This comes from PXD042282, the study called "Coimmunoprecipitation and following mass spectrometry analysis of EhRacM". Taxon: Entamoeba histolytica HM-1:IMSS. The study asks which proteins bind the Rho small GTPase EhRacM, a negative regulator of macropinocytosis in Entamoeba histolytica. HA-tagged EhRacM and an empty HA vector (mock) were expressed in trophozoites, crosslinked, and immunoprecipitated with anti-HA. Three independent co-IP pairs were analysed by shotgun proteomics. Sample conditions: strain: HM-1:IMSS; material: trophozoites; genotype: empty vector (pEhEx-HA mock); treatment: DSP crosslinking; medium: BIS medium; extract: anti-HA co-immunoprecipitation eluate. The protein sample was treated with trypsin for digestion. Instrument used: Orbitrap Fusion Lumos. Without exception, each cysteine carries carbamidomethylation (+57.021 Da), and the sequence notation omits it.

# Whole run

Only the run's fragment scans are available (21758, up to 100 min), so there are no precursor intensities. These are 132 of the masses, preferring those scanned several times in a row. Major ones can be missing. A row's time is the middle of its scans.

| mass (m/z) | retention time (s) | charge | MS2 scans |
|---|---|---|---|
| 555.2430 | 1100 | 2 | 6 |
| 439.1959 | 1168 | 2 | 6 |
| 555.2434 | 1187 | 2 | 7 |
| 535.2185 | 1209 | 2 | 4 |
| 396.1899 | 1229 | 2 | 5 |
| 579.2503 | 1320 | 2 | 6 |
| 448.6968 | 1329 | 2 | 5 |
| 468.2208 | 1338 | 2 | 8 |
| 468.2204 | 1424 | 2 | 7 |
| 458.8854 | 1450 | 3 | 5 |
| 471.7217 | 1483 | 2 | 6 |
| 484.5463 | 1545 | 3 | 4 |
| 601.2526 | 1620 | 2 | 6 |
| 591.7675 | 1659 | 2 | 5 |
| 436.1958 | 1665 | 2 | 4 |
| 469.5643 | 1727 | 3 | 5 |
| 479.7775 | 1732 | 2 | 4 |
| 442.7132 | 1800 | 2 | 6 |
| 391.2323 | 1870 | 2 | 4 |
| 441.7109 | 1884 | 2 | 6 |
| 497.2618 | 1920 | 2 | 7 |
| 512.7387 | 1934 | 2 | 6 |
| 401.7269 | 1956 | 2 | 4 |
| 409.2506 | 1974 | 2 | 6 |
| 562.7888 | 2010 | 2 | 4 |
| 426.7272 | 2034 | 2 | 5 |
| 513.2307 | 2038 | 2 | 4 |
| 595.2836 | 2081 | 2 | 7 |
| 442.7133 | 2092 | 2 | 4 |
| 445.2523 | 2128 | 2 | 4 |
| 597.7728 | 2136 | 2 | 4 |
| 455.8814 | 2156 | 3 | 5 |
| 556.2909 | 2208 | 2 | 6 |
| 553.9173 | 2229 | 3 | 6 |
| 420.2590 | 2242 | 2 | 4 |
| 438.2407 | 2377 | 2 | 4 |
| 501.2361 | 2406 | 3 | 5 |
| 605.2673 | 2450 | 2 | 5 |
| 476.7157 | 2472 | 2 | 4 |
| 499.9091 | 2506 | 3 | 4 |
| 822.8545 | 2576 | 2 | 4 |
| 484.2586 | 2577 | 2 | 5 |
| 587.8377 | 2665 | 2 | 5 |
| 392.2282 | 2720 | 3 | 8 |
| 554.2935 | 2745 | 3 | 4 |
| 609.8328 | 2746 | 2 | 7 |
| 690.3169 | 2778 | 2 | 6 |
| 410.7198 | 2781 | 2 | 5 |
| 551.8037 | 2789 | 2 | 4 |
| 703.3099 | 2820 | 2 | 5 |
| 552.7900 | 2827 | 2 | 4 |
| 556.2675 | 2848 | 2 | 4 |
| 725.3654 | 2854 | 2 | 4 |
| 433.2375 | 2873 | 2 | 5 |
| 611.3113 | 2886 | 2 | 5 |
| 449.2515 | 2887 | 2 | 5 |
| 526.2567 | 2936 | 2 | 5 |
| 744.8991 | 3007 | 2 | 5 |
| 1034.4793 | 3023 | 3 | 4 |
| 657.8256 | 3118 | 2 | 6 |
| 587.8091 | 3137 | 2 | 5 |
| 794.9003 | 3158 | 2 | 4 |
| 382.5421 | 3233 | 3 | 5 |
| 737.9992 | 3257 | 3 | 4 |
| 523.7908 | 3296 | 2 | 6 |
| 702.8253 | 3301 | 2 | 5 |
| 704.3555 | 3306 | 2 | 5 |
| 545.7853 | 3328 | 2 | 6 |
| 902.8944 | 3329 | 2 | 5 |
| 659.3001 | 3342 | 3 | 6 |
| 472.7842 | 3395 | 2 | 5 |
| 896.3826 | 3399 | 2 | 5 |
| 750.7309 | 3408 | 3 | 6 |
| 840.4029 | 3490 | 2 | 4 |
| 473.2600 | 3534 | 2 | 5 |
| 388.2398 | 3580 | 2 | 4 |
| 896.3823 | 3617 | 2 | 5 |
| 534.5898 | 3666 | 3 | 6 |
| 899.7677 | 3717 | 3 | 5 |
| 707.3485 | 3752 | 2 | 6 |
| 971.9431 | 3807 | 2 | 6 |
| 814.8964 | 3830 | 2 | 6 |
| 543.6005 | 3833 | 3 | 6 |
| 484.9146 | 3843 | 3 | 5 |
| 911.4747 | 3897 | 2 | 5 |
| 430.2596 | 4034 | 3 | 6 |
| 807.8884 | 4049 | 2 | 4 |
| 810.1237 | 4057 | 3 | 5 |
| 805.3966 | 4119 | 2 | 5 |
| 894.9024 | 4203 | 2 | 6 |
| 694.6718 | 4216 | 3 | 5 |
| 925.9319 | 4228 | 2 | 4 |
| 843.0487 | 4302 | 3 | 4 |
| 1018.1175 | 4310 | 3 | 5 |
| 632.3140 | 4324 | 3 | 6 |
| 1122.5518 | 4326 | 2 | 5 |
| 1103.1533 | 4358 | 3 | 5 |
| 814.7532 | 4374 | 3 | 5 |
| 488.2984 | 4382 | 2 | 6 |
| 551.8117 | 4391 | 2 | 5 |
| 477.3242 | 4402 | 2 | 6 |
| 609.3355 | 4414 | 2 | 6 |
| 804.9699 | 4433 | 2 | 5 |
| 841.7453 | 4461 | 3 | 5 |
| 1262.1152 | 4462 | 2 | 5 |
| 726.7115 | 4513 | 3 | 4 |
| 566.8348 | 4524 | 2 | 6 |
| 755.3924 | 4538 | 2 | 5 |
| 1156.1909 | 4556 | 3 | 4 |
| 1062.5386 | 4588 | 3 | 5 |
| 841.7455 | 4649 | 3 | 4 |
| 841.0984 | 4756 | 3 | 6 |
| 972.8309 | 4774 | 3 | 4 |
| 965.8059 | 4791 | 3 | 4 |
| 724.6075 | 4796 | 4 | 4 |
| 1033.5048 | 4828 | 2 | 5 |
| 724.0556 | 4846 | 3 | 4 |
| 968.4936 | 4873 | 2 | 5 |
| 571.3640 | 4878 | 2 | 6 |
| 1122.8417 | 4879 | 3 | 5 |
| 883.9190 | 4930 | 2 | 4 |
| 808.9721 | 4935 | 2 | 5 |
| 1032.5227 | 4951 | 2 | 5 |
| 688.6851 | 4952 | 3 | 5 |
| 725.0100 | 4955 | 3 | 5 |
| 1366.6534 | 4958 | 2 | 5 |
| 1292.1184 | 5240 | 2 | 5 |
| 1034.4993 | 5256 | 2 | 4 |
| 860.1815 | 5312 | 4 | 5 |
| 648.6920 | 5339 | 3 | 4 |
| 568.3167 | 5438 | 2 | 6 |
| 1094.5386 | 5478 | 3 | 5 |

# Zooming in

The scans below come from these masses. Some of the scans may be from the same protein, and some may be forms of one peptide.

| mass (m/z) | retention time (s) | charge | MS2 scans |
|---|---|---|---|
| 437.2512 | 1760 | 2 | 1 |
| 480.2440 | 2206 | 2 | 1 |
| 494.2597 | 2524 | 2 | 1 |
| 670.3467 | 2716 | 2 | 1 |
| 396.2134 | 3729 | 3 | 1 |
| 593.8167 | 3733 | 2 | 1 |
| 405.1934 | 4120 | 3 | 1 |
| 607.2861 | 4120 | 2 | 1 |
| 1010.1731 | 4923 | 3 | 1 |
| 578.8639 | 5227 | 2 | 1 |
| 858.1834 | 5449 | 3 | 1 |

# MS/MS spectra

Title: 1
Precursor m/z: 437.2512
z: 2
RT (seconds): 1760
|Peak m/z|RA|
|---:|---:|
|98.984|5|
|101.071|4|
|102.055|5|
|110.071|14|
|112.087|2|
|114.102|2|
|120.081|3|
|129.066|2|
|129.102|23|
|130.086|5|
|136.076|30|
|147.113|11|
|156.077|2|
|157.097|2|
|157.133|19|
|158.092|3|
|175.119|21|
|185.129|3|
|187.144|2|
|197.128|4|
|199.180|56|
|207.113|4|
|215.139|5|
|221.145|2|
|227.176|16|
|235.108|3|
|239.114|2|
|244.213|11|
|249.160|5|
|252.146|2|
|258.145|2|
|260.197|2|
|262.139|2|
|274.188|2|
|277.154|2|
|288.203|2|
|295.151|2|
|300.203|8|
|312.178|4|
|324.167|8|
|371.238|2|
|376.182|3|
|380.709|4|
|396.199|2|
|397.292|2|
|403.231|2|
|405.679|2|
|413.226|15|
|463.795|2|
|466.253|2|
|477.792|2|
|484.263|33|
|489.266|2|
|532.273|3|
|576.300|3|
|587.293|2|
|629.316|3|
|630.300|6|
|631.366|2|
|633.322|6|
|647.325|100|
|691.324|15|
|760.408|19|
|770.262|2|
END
Peptide: LLYATHR
Reliability: 99%
Close rivals: none
Source protein: J domain-containing protein (EHI_188910, C4M2V8)
Assignments: immonium H at 110.07, immonium R-NH3 at 112.09, immonium Y at 136.08, y1-NH3 at 158.09, y1 at 175.12, a2 at 199.18, int. YA-CO at 207.11, b2 at 227.18, int. YA at 235.11, int. TH at 239.11, int. LY-CO at 249.16, int. LY at 277.15, y2-NH3 at 295.15, y2 at 312.18, y5^2 at 324.17, y6^2 at 380.71, y3-NH3 at 396.20, y3 at 413.23, y4-H2O at 466.25, y4 at 484.26, y5-H2O at 629.32, y5-NH3 at 630.30, y5 at 647.33, y6 at 760.41
Looks chimeric with: AIDSLNDK, 2+, precursor 438.23. Ions: y1 at 147.11, b2 at 185.13, y2 at 262.14, y3 at 376.18, y4 at 489.27, y5 at 576.30, y6 at 691.32

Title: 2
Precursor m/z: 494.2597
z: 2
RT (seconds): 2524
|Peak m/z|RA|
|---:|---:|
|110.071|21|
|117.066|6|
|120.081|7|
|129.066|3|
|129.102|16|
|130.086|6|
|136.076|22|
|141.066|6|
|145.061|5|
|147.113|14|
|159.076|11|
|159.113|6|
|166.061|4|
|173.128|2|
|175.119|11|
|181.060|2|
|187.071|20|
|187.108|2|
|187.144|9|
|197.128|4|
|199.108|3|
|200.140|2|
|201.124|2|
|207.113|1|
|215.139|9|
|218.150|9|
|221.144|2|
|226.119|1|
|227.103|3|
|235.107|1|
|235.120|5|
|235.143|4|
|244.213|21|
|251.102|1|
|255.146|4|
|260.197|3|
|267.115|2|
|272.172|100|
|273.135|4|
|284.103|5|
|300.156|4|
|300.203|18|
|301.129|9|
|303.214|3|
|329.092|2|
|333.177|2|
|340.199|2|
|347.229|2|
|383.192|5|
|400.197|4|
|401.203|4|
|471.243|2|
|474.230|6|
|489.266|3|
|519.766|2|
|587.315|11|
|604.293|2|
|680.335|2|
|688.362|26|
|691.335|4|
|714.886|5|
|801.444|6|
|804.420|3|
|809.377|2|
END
Peptide: GEITLSDPR
Reliability: 99%
Close rivals: none
Source protein: J domain-containing protein (EHI_188910, C4M2V8)
Assignments: a2 at 159.08, int. LS-CO at 173.13, y1 at 175.12, b2 at 187.07, int. IT-CO at 187.14, int. IT-H2O at 197.13, int. LS at 201.12, int. IT at 215.14, y2-NH3 at 255.15, y2 at 272.17, b3 at 300.16, b4-H2O at 383.19, b4 at 401.20, y4 at 474.23, y5 at 587.32, y6 at 688.36, y7 at 801.44

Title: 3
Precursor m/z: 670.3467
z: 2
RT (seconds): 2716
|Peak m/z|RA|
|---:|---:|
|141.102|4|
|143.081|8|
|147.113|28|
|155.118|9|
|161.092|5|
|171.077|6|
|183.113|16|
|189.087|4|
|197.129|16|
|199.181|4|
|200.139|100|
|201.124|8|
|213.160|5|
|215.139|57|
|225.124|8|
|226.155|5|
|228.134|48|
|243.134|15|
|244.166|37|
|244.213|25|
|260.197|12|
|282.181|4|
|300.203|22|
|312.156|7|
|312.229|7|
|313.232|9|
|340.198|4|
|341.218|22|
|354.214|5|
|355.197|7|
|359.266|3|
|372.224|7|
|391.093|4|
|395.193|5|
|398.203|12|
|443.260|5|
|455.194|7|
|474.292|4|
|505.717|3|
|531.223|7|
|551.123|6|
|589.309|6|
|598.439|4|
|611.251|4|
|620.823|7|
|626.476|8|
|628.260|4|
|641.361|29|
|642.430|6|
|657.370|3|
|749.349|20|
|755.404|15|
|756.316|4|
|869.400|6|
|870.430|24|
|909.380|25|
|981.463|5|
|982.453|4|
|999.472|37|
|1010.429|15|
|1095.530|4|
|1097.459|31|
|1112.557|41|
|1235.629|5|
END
Peptide: NLLEDNPTAQPK
Reliability: 99%
Close rivals: none
Source protein: J domain-containing protein (EHI_188910, C4M2V8)
Assignments: y1 at 147.11, a2 at 200.14, y2-H2O at 226.16, b2 at 228.13, y2 at 244.17, b3 at 341.22, y3-H2O at 354.21, y3-NH3 at 355.20, y3 at 372.22, int. PTAQ at 398.20, y4 at 443.26, y6 at 641.36, y7 at 755.40, y8 at 870.43, y9-H2O at 981.46, y9-NH3 at 982.45, y9 at 999.47, y10-NH3 at 1095.53, y10 at 1112.56
Looks chimeric with: ELSTCCDDVLK, 2+, precursor 670.30. Ions: b2 at 243.13, y2 at 260.20, y3 at 359.27, y4 at 474.29, y6 at 749.35, y7 at 909.38, y8 at 1010.43, y9 at 1097.46

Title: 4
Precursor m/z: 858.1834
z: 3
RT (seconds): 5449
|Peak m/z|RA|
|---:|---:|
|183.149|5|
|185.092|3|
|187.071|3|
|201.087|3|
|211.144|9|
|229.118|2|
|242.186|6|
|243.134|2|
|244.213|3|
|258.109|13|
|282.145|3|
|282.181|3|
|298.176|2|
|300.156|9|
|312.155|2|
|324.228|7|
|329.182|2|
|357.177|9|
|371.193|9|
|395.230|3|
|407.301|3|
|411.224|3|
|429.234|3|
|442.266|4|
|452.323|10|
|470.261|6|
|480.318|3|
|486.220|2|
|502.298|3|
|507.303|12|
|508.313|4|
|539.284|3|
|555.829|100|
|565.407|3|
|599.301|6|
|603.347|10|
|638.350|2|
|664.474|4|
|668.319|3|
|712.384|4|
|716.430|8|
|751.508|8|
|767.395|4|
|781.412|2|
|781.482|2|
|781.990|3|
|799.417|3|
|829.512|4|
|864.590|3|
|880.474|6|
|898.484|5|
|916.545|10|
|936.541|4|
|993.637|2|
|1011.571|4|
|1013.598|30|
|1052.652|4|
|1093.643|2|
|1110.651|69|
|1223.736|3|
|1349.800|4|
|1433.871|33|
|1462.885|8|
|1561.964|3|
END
Peptide: IGEAVELSVLKPLIPPSLITVLDR
Reliability: 99%
Close rivals: none
Source protein: J domain-containing protein (EHI_188910, C4M2V8)
Assignments: int. PL-CO at 183.15, int. PS at 185.09, int. GE at 187.07, int. EA at 201.09, int. PL at 211.14, int. VE at 229.12, int. LK at 242.19, int. EL at 243.13, int. GEA at 258.11, b3-H2O at 282.15, int. PSL at 298.18, b3 at 300.16, int. PLI at 324.23, int. GEAV at 357.18, b4 at 371.19, int. IPPS at 395.23, int. VELS at 429.23, a5 at 442.27, int. LKPL at 452.32, b5 at 470.26, y4 at 502.30, y9^2 at 507.30, int. PPSLI at 508.31, y10^2 at 555.83, b6 at 599.30, y5 at 603.35, b7 at 712.38, y6 at 716.43, b8-H2O at 781.41, y14^2 at 781.48, y14^2 iso1 at 781.99, b8 at 799.42, y7 at 829.51, b9-H2O at 880.47, b9 at 898.48, y8 at 916.55, b10 at 1011.57, y9 at 1013.60, y10 at 1110.65, y11 at 1223.74, b13 at 1349.80, y13 at 1433.87, b14 at 1462.89, y14 at 1561.96

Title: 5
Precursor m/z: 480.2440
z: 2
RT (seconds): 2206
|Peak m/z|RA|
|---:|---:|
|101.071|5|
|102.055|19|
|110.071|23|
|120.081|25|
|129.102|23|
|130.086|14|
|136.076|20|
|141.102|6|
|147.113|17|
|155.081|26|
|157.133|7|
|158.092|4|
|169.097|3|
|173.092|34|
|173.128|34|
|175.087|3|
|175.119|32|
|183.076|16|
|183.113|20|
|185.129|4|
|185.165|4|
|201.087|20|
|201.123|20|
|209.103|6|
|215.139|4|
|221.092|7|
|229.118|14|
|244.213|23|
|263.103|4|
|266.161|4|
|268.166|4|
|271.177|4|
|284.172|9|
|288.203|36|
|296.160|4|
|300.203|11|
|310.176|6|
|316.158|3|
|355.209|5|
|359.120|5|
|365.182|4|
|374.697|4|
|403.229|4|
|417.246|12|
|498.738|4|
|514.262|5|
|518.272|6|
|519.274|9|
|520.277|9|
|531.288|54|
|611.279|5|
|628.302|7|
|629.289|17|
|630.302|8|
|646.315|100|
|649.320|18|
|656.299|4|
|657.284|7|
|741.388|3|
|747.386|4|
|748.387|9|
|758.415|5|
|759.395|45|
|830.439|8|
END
Peptide: EAIDNEIR
Reliability: 50%
Close rivals: EALDNEIR, 50%
I/L variants: identical fragment masses.
Source protein: J domain-containing protein (EHI_188910, C4M2V8)
Assignments (best match): a1 at 102.06, int. AI-CO at 157.13, y1-NH3 at 158.09, a2 at 173.09, y1 at 175.12, b2-H2O at 183.08, int. AI at 185.13, b2 at 201.09, int. ID-CO at 201.12, int. ID at 229.12, y2-NH3 at 271.18, y2 at 288.20, b3-H2O at 296.16, int. DNE at 359.12, y3 at 417.25, y4-NH3 at 514.26, y4 at 531.29, y5-H2O at 628.30, y5-NH3 at 629.29, y5 at 646.32, y6-H2O at 741.39, y6 at 759.40, y7 at 830.44

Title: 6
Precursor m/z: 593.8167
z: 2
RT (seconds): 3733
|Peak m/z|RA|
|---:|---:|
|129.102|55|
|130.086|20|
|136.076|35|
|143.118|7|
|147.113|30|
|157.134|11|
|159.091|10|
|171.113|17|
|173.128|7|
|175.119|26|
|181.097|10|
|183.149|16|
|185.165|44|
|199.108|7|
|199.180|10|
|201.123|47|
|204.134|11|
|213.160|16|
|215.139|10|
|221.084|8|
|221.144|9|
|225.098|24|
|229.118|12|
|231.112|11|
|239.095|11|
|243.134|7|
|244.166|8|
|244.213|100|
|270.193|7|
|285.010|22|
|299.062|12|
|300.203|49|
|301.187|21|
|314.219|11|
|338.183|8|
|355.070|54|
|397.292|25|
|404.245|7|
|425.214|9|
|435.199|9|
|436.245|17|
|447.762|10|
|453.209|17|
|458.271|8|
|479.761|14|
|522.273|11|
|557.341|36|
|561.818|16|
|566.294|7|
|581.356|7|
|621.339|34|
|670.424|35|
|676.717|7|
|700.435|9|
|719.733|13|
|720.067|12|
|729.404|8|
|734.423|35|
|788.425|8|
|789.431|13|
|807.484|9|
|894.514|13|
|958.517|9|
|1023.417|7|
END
Peptide: DISHIVSM[Oxidation]LR
Reliability: 99%
Close rivals: none
Source protein: J domain-containing protein (EHI_188910, C4M2V8)
Assignments: y1 at 175.12, a2 at 201.12, b2 at 229.12, y2-H2O at 270.19, int. ISH at 338.18, y7-CH4SO^2 at 404.25, a4 at 425.21, b4-H2O at 435.20, y7^2 at 436.25, y8-CH4SO^2 at 447.76, b4 at 453.21, y4-CH4SO at 458.27, y8^2 at 479.76, y4 at 522.27, y5-CH4SO at 557.34, precursor-CH4SO^2 at 561.82, b5 at 566.29, y5 at 621.34, y6-CH4SO at 670.42, y6 at 734.42, y7-CH4SO at 807.48, y8-CH4SO at 894.51, y8 at 958.52

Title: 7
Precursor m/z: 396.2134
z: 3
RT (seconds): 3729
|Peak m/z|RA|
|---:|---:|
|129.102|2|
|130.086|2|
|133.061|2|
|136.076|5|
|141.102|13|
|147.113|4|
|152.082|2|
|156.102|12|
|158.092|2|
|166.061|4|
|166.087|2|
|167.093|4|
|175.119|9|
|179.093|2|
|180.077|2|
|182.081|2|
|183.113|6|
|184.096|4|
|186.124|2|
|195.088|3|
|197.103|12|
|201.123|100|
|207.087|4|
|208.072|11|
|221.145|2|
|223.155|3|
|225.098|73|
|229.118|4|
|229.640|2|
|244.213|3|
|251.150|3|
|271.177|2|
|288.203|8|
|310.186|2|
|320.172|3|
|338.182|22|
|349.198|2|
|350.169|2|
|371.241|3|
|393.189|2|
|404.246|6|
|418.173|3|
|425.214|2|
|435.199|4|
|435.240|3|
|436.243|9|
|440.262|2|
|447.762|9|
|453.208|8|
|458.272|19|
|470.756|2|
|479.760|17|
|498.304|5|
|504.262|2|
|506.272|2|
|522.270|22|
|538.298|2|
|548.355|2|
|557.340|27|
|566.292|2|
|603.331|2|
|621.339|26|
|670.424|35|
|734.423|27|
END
Same neutral mass as scan 6, in a different charge state and at about the same time. The peaks in common include that scan's b4, b5, y1, y4, y5, y6, y7^2 and y8^2.
Peptide: DISHIVSM[Oxidation]LR
Reliability: 99%
Close rivals: none
Source protein: J domain-containing protein (EHI_188910, C4M2V8)
Assignments: y1-NH3 at 158.09, y1 at 175.12, int. SH-CO at 197.10, a2 at 201.12, int. SH-H2O at 207.09, int. HI-CO at 223.16, int. SH at 225.10, b2 at 229.12, int. HI at 251.15, y2-NH3 at 271.18, y2 at 288.20, int. ISH-H2O at 320.17, int. ISH at 338.18, y3-CH4SO at 371.24, y7-CH4SO^2 at 404.25, a4 at 425.21, b4-H2O at 435.20, y3 at 435.24, y7^2 at 436.24, y8-CH4SO^2 at 447.76, b4 at 453.21, y4-CH4SO at 458.27, y8-H2O^2 at 470.76, y8^2 at 479.76, y4-H2O at 504.26, y4 at 522.27, a5 at 538.30, y5-CH4SO at 557.34, b5 at 566.29, y5-H2O at 603.33, y5 at 621.34, y6-CH4SO at 670.42, y6 at 734.42

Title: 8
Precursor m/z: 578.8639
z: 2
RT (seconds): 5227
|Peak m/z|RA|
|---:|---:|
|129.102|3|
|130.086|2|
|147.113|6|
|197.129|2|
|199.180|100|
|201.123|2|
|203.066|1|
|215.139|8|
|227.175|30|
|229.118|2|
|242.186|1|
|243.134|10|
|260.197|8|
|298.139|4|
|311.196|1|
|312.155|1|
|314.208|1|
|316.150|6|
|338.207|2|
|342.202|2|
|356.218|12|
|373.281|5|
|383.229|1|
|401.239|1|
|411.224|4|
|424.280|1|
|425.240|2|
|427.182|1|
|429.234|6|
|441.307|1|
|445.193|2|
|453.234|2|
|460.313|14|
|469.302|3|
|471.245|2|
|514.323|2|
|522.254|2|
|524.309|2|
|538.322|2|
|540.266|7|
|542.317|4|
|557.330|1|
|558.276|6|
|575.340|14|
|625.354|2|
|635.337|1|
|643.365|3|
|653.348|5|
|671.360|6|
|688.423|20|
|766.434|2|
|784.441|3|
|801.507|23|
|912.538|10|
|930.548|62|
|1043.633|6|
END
Peptide: LIELLDSLLK
Reliability: 99%
Close rivals: none
Source protein: J domain-containing protein (EHI_188910, C4M2V8)
Assignments: y1-H2O at 129.10, y1-NH3 at 130.09, y1 at 147.11, a2 at 199.18, int. SL at 201.12, int. DS at 203.07, int. IE-CO at 215.14, b2 at 227.18, int. LD at 229.12, y2-H2O at 242.19, int. IE at 243.13, y2 at 260.20, int. LDS-H2O at 298.14, int. SLL at 314.21, int. LDS at 316.15, b3-H2O at 338.21, int. LLD at 342.20, b3 at 356.22, y3 at 373.28, int. LLDS at 429.23, a4 at 441.31, y4 at 460.31, b4 at 469.30, int. ELLD at 471.25, y5-H2O at 557.33, y5 at 575.34, y6 at 688.42, b7-H2O at 766.43, b7 at 784.44, y7 at 801.51, y8-H2O at 912.54, y8 at 930.55, y9 at 1043.63

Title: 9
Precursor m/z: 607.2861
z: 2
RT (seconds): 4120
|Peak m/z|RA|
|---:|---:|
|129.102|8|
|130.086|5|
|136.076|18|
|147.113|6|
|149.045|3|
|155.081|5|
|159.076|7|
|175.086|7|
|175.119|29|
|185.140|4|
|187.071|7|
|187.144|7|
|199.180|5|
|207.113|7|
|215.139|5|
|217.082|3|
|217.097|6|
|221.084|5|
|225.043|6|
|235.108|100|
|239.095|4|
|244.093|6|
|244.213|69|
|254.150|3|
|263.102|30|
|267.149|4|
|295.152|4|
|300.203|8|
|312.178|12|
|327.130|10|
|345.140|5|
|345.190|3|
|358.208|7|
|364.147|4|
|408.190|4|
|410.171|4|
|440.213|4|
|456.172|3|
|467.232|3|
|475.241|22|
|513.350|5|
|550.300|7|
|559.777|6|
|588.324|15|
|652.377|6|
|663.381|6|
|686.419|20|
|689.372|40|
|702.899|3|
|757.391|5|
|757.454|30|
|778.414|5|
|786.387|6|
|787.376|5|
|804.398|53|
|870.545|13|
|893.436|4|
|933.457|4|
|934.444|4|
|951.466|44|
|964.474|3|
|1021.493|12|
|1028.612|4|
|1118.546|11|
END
Peptide: DFFDTLYHR
Reliability: 99%
Close rivals: none
Source protein: J domain-containing protein (EHI_188910, C4M2V8)
Assignments: immonium Y at 136.08, y1 at 175.12, int. TL-CO at 187.14, int. TL at 215.14, int. DT at 217.08, a2 at 235.11, b2 at 263.10, y2-NH3 at 295.15, y2 at 312.18, y5^2 at 345.19, int. FDT at 364.15, b3 at 410.17, y7-H2O^2 at 467.23, y3 at 475.24, y4 at 588.32, y5 at 689.37, y6-H2O at 786.39, y6-NH3 at 787.38, y6 at 804.40, y7-H2O at 933.46, y7-NH3 at 934.44, y7 at 951.47
Looks chimeric with: DAGTIAGLEVLR, 2+, precursor 607.84. Ions: b2 at 187.07, b3 at 244.09, b4 at 345.14, y6 at 686.42, y7 at 757.45, y8 at 870.55, y10 at 1028.61

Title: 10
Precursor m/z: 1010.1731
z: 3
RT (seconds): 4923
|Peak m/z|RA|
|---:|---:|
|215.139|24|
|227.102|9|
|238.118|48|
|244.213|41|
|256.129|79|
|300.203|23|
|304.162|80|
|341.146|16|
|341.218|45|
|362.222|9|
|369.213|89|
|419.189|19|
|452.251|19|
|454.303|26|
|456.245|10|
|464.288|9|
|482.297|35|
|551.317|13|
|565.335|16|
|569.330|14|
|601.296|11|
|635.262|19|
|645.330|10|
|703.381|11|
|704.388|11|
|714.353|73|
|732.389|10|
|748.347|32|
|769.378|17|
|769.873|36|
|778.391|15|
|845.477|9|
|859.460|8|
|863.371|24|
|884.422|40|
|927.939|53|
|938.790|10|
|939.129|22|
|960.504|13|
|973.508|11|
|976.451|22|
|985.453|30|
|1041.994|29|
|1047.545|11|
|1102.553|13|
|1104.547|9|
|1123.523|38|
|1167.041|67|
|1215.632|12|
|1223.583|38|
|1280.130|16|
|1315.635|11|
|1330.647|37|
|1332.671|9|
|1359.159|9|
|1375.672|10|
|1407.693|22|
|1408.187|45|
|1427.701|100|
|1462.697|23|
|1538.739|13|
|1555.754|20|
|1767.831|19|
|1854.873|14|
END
Peptide: TIPSALLSYLDSPDQPPEKLDITDDER
Reliability: 99%
Close rivals: none
Source protein: J domain-containing protein (EHI_188910, C4M2V8)
Assignments: b2 at 215.14, int. PE at 227.10, int. PSA-H2O at 238.12, int. PSA at 256.13, y2 at 304.16, int. PDQ at 341.15, int. IPSA at 369.21, y3 at 419.19, b5-H2O at 452.25, int. PSALL at 482.30, b6-H2O at 565.34, int. PSALLS at 569.33, y5 at 635.26, y12^2 at 714.35, y6 at 748.35, y13-H2O^2 at 769.38, y13-NH3^2 at 769.87, y7 at 863.37, y15^2 at 884.42, y16^2 at 927.94, y25^3 at 938.79, y25^3 iso1 at 939.13, y8 at 976.45, y17^2 at 985.45, y18^2 at 1041.99, y9 at 1104.55, y19^2 at 1123.52, y20^2 at 1167.04, y21^2 at 1223.58, y22^2 at 1280.13, y23^2 at 1315.64, y11 at 1330.65, y24^2 at 1359.16, y25^2 at 1407.69, y25^2 iso1 at 1408.19, y12 at 1427.70, y13-NH3 at 1538.74, y13 at 1555.75, y15 at 1767.83, y16 at 1854.87

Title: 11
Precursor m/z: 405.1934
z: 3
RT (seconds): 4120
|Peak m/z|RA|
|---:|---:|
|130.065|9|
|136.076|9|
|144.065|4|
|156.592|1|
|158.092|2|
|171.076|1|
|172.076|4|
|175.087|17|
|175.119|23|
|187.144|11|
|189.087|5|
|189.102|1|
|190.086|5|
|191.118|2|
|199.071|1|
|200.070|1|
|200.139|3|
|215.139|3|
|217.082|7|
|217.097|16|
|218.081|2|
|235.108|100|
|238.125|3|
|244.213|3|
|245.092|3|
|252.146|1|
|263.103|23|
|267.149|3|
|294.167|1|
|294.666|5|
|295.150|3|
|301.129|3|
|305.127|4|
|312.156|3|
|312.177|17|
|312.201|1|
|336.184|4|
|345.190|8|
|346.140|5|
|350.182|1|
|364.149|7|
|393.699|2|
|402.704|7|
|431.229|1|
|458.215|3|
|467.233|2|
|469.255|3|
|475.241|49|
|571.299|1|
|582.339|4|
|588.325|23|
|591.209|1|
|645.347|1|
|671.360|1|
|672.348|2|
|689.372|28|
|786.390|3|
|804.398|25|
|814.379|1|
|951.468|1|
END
Same neutral mass as scan 9, in a different charge state and at about the same time. Shared peaks include that scan's y1, y2, y3, y4, y5, y5^2, y6 and y7.
Peptide: DFFDTLYHR
Reliability: 99%
Close rivals: none
Source protein: J domain-containing protein (EHI_188910, C4M2V8)
Assignments: immonium Y at 136.08, y2^2 at 156.59, y1-NH3 at 158.09, y1 at 175.12, int. TL-CO at 187.14, int. DT-CO at 189.09, int. DT-H2O at 199.07, int. TL at 215.14, int. DT at 217.08, a2 at 235.11, y3^2 at 238.13, b2-H2O at 245.09, b2 at 263.10, y2-H2O at 294.17, y4^2 at 294.67, y2-NH3 at 295.15, int. YH at 301.13, y2 at 312.18, y5-H2O^2 at 336.18, y5^2 at 345.19, int. FDT-H2O at 346.14, int. FDT at 364.15, y6-H2O^2 at 393.70, y6^2 at 402.70, y3-NH3 at 458.22, y7-H2O^2 at 467.23, y3 at 475.24, y4-NH3 at 571.30, y4 at 588.33, y5-H2O at 671.36, y5-NH3 at 672.35, y5 at 689.37, y6-H2O at 786.39, y6 at 804.40, y7 at 951.47

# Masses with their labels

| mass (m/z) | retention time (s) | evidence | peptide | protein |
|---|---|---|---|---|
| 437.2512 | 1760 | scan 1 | LLYATHR | J domain-containing protein (C4M2V8) |
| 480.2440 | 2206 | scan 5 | EAIDNEIR (I or L uncertain) | J domain-containing protein (C4M2V8) |
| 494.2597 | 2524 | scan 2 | GEITLSDPR | J domain-containing protein (C4M2V8) |
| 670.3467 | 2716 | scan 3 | NLLEDNPTAQPK | J domain-containing protein (C4M2V8) |
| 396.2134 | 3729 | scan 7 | DISHIVSM[Oxidation]LR | J domain-containing protein (C4M2V8) |
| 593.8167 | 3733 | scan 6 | DISHIVSM[Oxidation]LR | J domain-containing protein (C4M2V8) |
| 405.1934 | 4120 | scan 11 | DFFDTLYHR | J domain-containing protein (C4M2V8) |
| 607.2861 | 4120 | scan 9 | DFFDTLYHR | J domain-containing protein (C4M2V8) |
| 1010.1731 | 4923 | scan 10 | TIPSALLSYLDSPDQPPEKLDITDDER | J domain-containing protein (C4M2V8) |
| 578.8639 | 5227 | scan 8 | LIELLDSLLK | J domain-containing protein (C4M2V8) |
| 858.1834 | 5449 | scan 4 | IGEAVELSVLKPLIPPSLITVLDR | J domain-containing protein (C4M2V8) |

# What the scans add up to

- Scans 1, 2, 3, 4, 5, 6, 7, 8, 9, 10 and 11: 9 peptides of J domain-containing protein (EHI_188910, C4M2V8). These scans cover residues 640-666, 736-743, 786-803, 836-845, 856-865, 1049-1060, 1084-1090 and 1094-1117 of its 2111 residues.